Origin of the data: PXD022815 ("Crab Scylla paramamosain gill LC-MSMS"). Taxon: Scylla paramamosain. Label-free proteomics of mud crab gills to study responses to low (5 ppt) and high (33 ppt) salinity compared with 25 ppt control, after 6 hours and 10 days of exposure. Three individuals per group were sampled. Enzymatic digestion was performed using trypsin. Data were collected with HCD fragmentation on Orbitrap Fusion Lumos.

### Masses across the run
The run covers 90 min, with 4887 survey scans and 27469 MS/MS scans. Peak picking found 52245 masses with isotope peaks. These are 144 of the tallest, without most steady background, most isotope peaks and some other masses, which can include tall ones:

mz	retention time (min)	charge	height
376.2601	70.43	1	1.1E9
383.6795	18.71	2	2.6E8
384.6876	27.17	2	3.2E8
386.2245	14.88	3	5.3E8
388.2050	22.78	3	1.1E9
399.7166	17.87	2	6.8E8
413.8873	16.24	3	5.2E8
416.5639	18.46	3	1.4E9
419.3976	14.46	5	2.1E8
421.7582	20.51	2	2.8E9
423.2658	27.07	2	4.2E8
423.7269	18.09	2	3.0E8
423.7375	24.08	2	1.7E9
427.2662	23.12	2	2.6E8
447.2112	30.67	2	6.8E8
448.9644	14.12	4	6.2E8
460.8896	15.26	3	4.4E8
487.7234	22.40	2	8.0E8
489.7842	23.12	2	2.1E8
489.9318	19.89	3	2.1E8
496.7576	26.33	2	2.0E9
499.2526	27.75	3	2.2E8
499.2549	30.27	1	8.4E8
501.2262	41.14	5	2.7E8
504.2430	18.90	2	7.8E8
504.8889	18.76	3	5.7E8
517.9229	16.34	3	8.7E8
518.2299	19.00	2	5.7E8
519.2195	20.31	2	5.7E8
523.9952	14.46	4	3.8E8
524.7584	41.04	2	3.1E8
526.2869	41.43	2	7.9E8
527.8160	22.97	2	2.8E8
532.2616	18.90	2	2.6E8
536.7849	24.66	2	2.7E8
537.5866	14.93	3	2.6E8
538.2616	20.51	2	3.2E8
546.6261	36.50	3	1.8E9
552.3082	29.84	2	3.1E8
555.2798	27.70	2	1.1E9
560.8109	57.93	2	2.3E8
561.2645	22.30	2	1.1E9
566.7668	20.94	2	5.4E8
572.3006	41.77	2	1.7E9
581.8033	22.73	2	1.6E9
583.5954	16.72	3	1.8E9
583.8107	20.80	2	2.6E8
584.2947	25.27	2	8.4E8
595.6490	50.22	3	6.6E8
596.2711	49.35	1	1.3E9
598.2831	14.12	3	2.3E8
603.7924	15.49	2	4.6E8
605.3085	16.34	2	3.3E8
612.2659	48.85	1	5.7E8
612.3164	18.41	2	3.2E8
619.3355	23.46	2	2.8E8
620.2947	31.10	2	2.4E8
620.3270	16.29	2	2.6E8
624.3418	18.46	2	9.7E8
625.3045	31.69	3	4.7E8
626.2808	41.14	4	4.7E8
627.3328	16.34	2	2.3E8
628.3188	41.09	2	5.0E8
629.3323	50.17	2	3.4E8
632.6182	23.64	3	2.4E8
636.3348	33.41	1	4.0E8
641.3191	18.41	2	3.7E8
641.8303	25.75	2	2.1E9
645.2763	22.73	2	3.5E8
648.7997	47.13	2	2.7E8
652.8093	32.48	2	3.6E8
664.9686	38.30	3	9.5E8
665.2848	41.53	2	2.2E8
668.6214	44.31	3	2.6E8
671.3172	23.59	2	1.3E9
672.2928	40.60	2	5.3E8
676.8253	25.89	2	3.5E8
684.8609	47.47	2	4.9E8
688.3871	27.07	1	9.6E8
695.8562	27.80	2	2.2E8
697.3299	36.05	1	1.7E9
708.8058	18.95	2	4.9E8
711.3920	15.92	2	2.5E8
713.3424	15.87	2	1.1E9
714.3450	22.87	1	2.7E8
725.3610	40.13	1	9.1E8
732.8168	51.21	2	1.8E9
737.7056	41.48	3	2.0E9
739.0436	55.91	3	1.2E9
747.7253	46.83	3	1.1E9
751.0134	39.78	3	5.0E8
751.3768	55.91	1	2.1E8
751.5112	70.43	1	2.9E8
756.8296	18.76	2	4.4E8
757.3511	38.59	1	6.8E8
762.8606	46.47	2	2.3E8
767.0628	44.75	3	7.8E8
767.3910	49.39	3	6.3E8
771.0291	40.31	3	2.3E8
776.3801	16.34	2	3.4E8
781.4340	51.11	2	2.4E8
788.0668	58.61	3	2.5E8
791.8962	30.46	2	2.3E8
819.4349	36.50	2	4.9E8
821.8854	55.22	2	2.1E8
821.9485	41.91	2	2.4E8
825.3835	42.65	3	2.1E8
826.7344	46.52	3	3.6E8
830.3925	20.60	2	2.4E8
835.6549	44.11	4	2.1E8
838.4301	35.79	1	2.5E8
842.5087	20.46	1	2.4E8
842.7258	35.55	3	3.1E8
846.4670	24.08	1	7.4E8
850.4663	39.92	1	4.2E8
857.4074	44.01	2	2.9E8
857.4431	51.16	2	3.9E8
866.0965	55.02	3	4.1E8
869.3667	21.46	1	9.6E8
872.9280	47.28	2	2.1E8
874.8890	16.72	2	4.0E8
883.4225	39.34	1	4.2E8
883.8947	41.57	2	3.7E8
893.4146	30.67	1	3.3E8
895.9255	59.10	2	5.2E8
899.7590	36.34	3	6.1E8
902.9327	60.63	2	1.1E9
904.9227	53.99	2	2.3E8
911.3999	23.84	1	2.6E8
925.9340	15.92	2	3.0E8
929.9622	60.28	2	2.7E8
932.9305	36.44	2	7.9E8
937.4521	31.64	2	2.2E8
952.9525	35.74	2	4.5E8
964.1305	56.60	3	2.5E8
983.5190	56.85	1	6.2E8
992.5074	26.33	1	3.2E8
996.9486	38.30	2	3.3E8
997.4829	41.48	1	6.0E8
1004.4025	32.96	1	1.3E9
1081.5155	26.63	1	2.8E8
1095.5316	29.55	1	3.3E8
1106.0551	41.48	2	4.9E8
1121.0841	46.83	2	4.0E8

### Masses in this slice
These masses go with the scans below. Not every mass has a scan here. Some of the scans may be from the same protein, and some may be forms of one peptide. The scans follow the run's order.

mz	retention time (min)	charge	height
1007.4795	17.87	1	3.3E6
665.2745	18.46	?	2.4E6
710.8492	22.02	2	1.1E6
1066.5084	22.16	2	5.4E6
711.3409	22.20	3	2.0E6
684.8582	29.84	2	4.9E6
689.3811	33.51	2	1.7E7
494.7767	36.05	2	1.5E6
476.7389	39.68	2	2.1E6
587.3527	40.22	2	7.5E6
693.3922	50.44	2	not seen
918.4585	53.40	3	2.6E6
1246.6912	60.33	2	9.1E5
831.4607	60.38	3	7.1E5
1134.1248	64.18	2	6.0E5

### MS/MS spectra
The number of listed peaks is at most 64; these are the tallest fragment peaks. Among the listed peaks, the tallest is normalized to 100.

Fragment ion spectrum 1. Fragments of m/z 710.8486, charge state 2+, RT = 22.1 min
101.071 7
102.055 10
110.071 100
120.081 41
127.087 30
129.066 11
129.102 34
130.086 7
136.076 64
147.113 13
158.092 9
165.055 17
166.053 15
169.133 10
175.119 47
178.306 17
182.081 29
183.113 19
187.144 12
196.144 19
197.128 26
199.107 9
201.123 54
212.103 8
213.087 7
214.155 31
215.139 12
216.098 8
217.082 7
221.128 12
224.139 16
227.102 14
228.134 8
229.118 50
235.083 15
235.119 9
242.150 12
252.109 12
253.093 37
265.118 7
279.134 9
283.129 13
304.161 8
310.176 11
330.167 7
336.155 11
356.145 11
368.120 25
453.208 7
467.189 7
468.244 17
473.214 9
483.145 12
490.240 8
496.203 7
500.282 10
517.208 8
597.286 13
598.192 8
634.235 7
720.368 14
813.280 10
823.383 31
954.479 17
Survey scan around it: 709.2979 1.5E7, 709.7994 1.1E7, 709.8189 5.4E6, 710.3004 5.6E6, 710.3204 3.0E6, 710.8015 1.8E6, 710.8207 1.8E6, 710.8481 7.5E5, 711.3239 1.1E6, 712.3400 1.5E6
Matched peaks: y1 +K (147.11); y2 +Y (310.18); y4 +GT (468.24); y5 +E (597.29); y7 +PE (823.38); b2 +QL (242.15); y1-H2O (129.10); y1-NH3 (130.09); b2-H2O (224.14); a1 (101.07); a2 (214.16); imm(E) (102.06); imm(Y) (136.08)
Best candidate: QLINEPEEGTYK (80%)
Source protein: Alpha-2-macroglobulin (O3P69_017494, A0AAW0TXI7), if the peptide is right

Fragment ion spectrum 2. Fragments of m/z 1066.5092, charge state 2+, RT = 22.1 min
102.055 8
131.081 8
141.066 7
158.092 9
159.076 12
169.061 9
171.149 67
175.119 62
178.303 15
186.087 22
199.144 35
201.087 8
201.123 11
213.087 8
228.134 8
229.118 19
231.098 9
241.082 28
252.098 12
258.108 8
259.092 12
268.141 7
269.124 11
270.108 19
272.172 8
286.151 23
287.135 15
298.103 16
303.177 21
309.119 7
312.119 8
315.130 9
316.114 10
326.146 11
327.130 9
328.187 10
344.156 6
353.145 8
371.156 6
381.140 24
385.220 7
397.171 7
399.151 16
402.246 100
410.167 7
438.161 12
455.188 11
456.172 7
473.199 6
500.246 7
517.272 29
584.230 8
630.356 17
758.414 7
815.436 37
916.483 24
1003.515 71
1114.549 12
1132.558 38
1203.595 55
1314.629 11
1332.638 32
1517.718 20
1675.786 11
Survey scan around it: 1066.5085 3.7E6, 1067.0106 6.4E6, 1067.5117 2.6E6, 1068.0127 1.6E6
Matched peaks: y1 +R (175.12); y2 +Q (303.18); y3 +V (402.25); y4 +D (517.27); y5 +L (630.36); y6 +Q (758.41); y7 +G (815.44); y8 +T (916.48); y9 +S (1003.52); y10 +E (1132.56); y11 +A (1203.60); y12 +E (1332.64); y14 +GQ (1517.72); y16 +GT (1675.79); b2 +VV (199.14); b3 +E (328.19); y1-NH3 (158.09); y2-NH3 (286.15); y3-NH3 (385.22); y4-NH3 (500.25); y10-H2O (1114.55); y12-H2O (1314.63); a2 (171.15); internal GT-CO (131.08); internal GT-H2O (141.07); internal GT (159.08); internal GQ (186.09); internal EA (201.09); internal VE-CO (201.12); internal VQ (228.13); internal VE (229.12); internal EE-CO (231.10); internal EE-H2O (241.08); internal QE (258.11); internal EE (259.09); internal TGQ-H2O (269.12); internal TGQ (287.14); internal EEG-H2O (298.10); internal GQE (315.13); internal EEG (316.11); internal GTGQ (344.16); imm(E) (102.06)
Best candidate: VVEEGTGQEAESTGQLDVQR (99%)
Source protein: Alpha-2-macroglobulin (O3P69_017494, A0AAW0TXI7)

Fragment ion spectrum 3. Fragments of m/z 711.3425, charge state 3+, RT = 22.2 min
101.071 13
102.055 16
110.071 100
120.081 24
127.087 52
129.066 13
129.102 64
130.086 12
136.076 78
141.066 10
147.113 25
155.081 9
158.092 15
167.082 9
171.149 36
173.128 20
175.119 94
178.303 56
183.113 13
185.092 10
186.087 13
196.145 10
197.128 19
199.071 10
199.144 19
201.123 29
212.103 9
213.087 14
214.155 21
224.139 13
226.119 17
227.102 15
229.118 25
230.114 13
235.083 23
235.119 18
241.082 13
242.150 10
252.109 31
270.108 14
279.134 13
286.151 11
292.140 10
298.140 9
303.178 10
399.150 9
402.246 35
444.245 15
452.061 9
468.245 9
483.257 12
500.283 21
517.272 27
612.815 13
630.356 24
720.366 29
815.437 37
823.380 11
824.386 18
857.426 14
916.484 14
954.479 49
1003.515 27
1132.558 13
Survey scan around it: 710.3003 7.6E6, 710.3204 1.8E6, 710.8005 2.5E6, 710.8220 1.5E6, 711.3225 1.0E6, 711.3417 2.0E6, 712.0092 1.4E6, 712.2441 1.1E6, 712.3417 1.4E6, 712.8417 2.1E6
The same neutral mass as scan 2, at another charge and at about the same time. The peaks in common include that scan's y2, y3, y4, y5, y7, y8, y9 and y10.
Matched peaks: y1 +R (175.12); y2 +Q (303.18); y3 +V (402.25); y4 +D (517.27); y5 +L (630.36); y7 +GQ (815.44); y8 +T (916.48); y9 +S (1003.52); y10 +E (1132.56); b2 +VV (199.14); y1-NH3 (158.09); y2-NH3 (286.15); a2 (171.15); imm(Q) (101.07); imm(E) (102.06)
Best candidate: VVEEGTGQEAESTGQLDVQR (99%)
Source protein: Alpha-2-macroglobulin (O3P69_017494, A0AAW0TXI7)

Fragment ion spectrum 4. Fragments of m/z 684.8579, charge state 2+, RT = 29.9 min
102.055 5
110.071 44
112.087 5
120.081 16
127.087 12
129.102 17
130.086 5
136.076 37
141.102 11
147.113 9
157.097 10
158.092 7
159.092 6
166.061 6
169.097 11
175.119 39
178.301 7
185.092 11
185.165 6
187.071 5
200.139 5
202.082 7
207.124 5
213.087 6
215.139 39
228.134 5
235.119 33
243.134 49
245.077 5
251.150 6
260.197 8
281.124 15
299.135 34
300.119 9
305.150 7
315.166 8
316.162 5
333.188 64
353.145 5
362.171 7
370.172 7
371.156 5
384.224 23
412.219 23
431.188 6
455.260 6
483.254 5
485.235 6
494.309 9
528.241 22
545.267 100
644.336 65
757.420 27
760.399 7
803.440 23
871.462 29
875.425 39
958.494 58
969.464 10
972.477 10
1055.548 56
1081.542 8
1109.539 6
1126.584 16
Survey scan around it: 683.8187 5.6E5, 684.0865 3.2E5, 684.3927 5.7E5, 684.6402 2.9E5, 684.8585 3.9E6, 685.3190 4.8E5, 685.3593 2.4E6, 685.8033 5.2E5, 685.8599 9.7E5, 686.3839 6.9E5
Matched peaks: y1 +R (175.12); y3 +SA (333.19); y5 +PD (545.27); y6 +V (644.34); y7 +I (757.42); y8 +N (871.46); y9 +S (958.49); y10 +P (1055.55); y11 +A (1126.58); b2 +LE (243.13); y1-NH3 (158.09); y3-NH3 (316.16); y4-NH3 (431.19); y5-NH3 (528.24); a2 (215.14); internal AP-CO (141.10); internal PS-CO (157.10); internal AP (169.10); internal PS (185.09); internal NI-CO (200.14); internal SN (202.08); internal PD (213.09); internal NI (228.13); internal PSN-H2O (281.12); internal PSN (299.14); internal PDS (300.12); internal SNI (315.17); internal APSN (370.17); internal PDSA (371.16); internal PSNI (412.22); imm(E) (102.06); imm(R-NH3) (112.09)
Best candidate: LEAPSNIVPDSAR (99%)
Source protein: Alpha-2-macroglobulin (O3P69_017494, A0AAW0TXI7)

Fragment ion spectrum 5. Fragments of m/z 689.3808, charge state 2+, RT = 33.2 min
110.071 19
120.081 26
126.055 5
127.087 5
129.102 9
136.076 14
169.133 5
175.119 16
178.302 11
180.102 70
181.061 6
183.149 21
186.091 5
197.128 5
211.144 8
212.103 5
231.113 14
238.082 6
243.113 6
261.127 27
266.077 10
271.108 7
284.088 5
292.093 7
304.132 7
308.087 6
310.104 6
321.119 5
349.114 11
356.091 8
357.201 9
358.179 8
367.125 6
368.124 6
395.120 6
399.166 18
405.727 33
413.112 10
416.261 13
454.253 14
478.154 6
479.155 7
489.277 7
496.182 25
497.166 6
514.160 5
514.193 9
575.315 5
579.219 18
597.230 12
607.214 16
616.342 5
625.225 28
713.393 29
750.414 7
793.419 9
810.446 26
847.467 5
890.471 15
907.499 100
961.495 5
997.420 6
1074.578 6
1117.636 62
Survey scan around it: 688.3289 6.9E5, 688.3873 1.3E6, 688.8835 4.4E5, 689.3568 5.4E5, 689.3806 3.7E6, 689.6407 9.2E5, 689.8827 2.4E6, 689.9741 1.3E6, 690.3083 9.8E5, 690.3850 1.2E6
Matched peaks: y1 +R (175.12); y4 +GIA (416.26); y6 +AE (616.34); y7 +P (713.39); y7^2 (357.20); y8 +P (810.45); y8^2 (405.73); y9 +P (907.50); y9^2 (454.25); y11 +PL (1117.64); b2 +LM[Oxidation] (261.13); b3 +P (358.18); y8-NH3 (793.42); y9-NH3 (890.47); b2-CH4SO (197.13); b2-H2O (243.11); internal PL-CO (183.15); internal PL (211.14)
Best candidate: LM[Oxidation]PLPPPAEGIAR (99%)
Source protein: Alpha-2-macroglobulin (O3P69_017494, A0AAW0TXI7)

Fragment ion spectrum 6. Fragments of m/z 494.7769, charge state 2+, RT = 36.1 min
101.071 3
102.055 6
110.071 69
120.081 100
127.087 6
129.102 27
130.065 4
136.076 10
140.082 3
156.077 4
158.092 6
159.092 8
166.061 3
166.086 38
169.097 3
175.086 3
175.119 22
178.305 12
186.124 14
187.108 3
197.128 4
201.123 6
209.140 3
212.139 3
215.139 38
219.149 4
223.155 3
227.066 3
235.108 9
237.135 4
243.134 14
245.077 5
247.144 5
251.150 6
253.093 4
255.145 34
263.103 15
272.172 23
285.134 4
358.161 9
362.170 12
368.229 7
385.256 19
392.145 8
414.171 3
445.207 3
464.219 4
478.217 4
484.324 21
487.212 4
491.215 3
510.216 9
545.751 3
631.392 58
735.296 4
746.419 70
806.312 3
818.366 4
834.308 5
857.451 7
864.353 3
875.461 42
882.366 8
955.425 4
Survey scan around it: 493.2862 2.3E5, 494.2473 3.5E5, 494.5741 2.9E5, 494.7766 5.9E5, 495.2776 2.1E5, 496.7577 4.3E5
Matched peaks: y1 +R (175.12); y2 +P (272.17); y3 +L (385.26); y4 +V (484.32); y5 +F (631.39); y6 +D (746.42); y7 +E (875.46); b2 +IE (243.13); b3 +D (358.16); y1-NH3 (158.09); y2-NH3 (255.15); y3-NH3 (368.23); y7-H2O (857.45); a2 (215.14); internal FV-CO (219.15); internal ED-H2O (227.07); internal DF-CO (235.11); internal ED (245.08); internal FV (247.14); internal DF (263.10); internal DFV (362.17); internal EDF (392.15); internal EDFV (491.22); imm(E) (102.06); imm(F) (120.08)
Best candidate: IEDFVLPR (99%)
Source protein: Alpha-2-macroglobulin (O3P69_017494, A0AAW0TXI7)

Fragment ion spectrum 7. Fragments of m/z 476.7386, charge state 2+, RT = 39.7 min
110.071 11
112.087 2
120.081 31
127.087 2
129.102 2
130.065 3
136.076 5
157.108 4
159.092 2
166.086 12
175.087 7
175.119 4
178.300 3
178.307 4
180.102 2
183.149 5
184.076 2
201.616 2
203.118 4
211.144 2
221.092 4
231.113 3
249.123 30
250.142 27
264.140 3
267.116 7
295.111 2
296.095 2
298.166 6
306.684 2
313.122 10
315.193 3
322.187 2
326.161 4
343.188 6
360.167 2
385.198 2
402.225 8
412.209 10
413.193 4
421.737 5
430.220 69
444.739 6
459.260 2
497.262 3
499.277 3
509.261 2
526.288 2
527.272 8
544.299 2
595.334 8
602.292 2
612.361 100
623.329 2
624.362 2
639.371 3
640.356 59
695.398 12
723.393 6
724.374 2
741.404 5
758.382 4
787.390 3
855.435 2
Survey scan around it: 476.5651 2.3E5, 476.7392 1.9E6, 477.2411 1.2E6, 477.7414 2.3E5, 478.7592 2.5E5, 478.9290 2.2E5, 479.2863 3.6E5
Matched peaks: y1 +F (166.09); y2 +M[Oxidation] (313.12); b2 +RW (343.19); b3 +S (430.22); b4 +P (527.27); b4^2 (264.14); b5 +I (640.36); b6 +M[Oxidation] (787.39); y2-CH4SO (249.12); y2-H2O (295.11); y4-CH4SO (459.26); b2-NH3 (326.16); b3-H2O (412.21); b3-NH3 (413.19); b4-H2O (509.26); b5-NH3 (623.33); b6-CH4SO (723.39); b6-H2O^2 (385.20); a2 (315.19); a3 (402.23); a4 (499.28); a5 (612.36); parent-CH4SO^2 (444.74); internal PI-CO (183.15); internal PI (211.14); imm(R-NH3) (112.09); imm(F) (120.08); imm(W) (159.09)
Best candidate: RWSPIM[Oxidation]F (99%)
Source protein: Alpha-2-macroglobulin (O3P69_017494, A0AAW0TXI7)

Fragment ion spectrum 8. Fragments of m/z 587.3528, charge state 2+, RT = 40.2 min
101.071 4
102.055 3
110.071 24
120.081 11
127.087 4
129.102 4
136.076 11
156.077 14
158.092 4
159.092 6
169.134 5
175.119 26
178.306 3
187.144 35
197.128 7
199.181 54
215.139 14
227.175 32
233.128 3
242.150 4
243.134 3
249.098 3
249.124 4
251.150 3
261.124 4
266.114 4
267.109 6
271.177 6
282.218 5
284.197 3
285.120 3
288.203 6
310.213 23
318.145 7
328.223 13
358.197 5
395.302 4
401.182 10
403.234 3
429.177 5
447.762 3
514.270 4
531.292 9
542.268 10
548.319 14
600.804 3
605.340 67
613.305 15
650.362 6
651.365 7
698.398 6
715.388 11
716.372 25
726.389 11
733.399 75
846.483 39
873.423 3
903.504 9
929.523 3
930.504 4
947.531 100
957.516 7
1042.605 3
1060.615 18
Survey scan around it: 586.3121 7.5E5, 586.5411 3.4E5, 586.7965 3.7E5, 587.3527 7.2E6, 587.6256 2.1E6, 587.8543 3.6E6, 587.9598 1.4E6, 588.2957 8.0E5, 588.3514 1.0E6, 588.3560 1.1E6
Matched peaks: y1 +R (175.12); y2 +L (288.20); y4 +PY (548.32); y5 +G (605.34); y6 +Q (733.40); y7 +I (846.48); y8 +T (947.53); y9 +L (1060.62); b2 +IL (227.18); b3 +T (328.22); y1-NH3 (158.09); y2-NH3 (271.18); y4-NH3 (531.29); y6-NH3 (716.37); y8-H2O (929.52); y8-NH3 (930.50); y9-H2O (1042.61); b3-H2O (310.21); a2 (199.18); internal LT-CO (187.14); internal LT-H2O (197.13); internal LT (215.14); internal PY-CO (233.13); internal IQ (242.15); internal PY (261.12); internal GPY (318.15); imm(Q) (101.07); imm(Y) (136.08)
Best candidate: ILTIQGPYLR (99%)
Source protein: Alpha-2-macroglobulin (O3P69_017494, A0AAW0TXI7)

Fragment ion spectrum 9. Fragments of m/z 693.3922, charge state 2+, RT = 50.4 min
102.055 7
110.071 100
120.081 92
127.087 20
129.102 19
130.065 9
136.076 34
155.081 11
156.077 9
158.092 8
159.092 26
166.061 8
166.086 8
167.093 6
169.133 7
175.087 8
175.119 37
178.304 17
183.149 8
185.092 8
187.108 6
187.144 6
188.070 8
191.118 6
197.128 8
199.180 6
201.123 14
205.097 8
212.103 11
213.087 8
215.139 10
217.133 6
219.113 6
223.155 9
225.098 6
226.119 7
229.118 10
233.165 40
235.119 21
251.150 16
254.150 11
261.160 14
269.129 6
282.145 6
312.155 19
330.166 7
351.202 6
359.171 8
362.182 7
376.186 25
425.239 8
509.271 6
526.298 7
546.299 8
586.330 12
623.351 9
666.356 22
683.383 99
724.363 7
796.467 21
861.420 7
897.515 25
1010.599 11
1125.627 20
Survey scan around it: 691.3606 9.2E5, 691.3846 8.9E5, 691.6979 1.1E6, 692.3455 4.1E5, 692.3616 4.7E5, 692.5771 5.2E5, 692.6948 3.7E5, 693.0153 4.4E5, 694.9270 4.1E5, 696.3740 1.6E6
Matched peaks: y1 +R (175.12); y5 (586.33); y6 +P (683.38); y7 +L (796.47); y9 +LT (1010.60); y10 +D (1125.63); b2 +FI (261.16); b3 +D (376.19); b8 (897.52); y1-NH3 (158.09); y6-NH3 (666.36); a2 (233.17); internal PS (185.09); internal SV (187.11); internal LT-CO (187.14); internal LT-H2O (197.13); internal ID-CO (201.12); internal LT (215.14); internal ID (229.12); internal PPS (282.15); internal DLT-H2O (312.16); internal DLT (330.17); internal PPSVQ (509.27); imm(F) (120.08)
Best candidate: FIDLTLPPSVQR (99%)
Source protein: Alpha-2-macroglobulin (O3P69_017494, A0AAW0TXI7)

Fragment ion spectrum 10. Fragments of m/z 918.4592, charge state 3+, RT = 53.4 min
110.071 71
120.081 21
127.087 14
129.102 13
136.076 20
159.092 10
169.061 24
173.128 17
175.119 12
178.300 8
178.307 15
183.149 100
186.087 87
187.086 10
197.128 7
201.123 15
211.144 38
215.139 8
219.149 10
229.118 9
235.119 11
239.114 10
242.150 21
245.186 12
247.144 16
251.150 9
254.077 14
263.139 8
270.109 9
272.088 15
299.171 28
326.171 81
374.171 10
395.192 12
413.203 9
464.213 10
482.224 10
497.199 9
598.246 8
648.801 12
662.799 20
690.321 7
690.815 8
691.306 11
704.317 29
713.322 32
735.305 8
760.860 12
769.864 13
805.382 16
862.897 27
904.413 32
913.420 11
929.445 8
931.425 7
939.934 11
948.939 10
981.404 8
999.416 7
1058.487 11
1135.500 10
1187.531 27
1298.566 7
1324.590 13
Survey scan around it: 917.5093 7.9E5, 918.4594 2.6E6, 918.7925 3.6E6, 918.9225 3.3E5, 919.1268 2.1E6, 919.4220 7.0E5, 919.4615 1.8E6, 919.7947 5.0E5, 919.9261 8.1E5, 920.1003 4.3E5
Matched peaks: y2 +LL (245.19); b2 +GQ (186.09); b3 +I (299.17); b8 (929.45); b9 +E (1058.49); b10 +E (1187.53); b11 +H (1324.59); b11^2 (662.80); b12^2 +T (713.32); b13^2 +L (769.86); b14^2 +A (805.38); b15^2 +D (862.90); b16^2 +T (913.42); b17^2 +A (948.94); b2-NH3 (169.06); b12-H2O^2 (704.32); b13-H2O^2 (760.86); b16-H2O^2 (904.41); b17-H2O^2 (939.93); internal SL-CO (173.13); internal LP-CO (183.15); internal TL-H2O (197.13); internal SL (201.12); internal LP (211.14); internal TL (215.14); internal ID (229.12); internal TH (239.11); internal QI (242.15); internal PID (326.17); internal PIDS (413.20); internal HTEE (497.20); imm(H) (110.07); imm(Y) (136.08)
Best candidate: GQIQYTHTEEHTLADTALPIDSSLL (99%)
Source protein: Alpha-2-macroglobulin (O3P69_017494, A0AAW0TXI7)

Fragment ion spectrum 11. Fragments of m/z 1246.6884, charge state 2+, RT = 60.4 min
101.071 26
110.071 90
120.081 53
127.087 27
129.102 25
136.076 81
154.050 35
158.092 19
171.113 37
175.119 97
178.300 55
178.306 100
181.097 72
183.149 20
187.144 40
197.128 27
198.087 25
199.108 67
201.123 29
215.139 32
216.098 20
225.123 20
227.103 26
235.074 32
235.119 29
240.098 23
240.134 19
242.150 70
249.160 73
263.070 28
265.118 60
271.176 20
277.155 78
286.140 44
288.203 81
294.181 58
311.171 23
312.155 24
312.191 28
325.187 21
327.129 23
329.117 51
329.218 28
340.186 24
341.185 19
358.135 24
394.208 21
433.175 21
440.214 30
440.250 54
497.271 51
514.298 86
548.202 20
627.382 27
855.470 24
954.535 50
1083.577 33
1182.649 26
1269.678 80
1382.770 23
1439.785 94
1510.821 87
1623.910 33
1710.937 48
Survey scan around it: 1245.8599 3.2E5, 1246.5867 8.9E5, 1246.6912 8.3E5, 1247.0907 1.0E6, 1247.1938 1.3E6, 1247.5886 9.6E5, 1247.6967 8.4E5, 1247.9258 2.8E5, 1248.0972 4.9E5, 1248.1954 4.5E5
Matched peaks: y1 +R (175.12); y2 +L (288.20); y4 +PE (514.30); y5 +L (627.38); y7 +NN (855.47); y8 +V (954.54); y9 +E (1083.58); y10 +V (1182.65); y11 +S (1269.68); y12 +L (1382.77); y13 +G (1439.79); y14 +A (1510.82); y15 +L (1623.91); y16 +S (1710.94); b2 +TL (215.14); b3 +P (312.19); y1-NH3 (158.09); y2-NH3 (271.18); y4-NH3 (497.27); b2-H2O (197.13); b3-H2O (294.18); a2 (187.14); internal LAG (242.15); internal NLP (325.19); internal LPE (340.19); internal PTLQ (440.25); imm(Q) (101.07)
Best candidate: TLPTLQQSLAGLSVEVNNLPELR (99%)
Source protein: Cubilin (O3P69_001286, A0AAW0URK2)

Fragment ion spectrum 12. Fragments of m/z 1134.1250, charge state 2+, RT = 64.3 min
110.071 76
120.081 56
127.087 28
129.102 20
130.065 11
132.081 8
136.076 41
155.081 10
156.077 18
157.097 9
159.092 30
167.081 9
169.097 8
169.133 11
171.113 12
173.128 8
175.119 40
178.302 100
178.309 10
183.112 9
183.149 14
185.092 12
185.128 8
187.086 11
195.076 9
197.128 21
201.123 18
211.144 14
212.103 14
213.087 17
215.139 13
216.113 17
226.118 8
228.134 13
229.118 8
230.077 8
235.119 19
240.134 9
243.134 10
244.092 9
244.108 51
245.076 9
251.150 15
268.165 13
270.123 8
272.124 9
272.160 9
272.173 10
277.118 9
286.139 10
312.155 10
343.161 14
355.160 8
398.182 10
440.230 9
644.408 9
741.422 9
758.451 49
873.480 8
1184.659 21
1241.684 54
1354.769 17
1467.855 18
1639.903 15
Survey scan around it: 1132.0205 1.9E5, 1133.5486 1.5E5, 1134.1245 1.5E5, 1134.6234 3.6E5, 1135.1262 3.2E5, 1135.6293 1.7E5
Matched peaks: y1 +R (175.12); y6 (644.41); y7 +N (758.45); y8 +D (873.48); y11 +PTL (1184.66); y12 +G (1241.68); y13 +L (1354.77); y14 +L (1467.86); y16 +GD (1639.90); b2 +GW (244.11); y7-NH3 (741.42); b4-H2O (440.23); a2 (216.11); internal AVG (228.13); internal LGP (268.17); internal VGD (272.12); internal TAV (272.16); internal GDL (286.14); internal LDN (343.16); imm(W) (159.09)
Best candidate: GWITAVGDLLGPTLDNLGSLVR (90%)
Source protein: Alpha-2-macroglobulin (O3P69_017494, A0AAW0TXI7)

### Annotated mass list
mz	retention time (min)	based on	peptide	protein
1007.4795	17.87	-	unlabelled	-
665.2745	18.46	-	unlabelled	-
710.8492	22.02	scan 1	QLINEPEEGTYK (uncertain)	Alpha-2-macroglobulin (A0AAW0TXI7), if the peptide is right
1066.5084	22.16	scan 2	VVEEGTGQEAESTGQLDVQR	Alpha-2-macroglobulin (A0AAW0TXI7)
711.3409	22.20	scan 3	VVEEGTGQEAESTGQLDVQR	Alpha-2-macroglobulin (A0AAW0TXI7)
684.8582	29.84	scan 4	LEAPSNIVPDSAR	Alpha-2-macroglobulin (A0AAW0TXI7)
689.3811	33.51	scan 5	LM[Oxidation]PLPPPAEGIAR	Alpha-2-macroglobulin (A0AAW0TXI7)
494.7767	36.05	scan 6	IEDFVLPR	Alpha-2-macroglobulin (A0AAW0TXI7)
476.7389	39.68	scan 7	RWSPIM[Oxidation]F	Alpha-2-macroglobulin (A0AAW0TXI7)
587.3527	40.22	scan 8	ILTIQGPYLR	Alpha-2-macroglobulin (A0AAW0TXI7)
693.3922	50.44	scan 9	FIDLTLPPSVQR	Alpha-2-macroglobulin (A0AAW0TXI7)
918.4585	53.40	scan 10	GQIQYTHTEEHTLADTALPIDSSLL	Alpha-2-macroglobulin (A0AAW0TXI7)
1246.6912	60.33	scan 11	TLPTLQQSLAGLSVEVNNLPELR	Cubilin (A0AAW0URK2)
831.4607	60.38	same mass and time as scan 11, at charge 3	TLPTLQQSLAGLSVEVNNLPELR	Cubilin (A0AAW0URK2)
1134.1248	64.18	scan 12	GWITAVGDLLGPTLDNLGSLVR	Alpha-2-macroglobulin (A0AAW0TXI7)

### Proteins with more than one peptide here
- Scans 2, 3, 4, 5, 6, 7, 8, 9, 10 and 12: 9 peptides of Alpha-2-macroglobulin (O3P69_017494, A0AAW0TXI7). These scans cover residues 150-159, 225-232, 316-335, 421-427, 489-526, 840-851 and 985-1019 of its 1529 residues. Scan 1 may belong here too.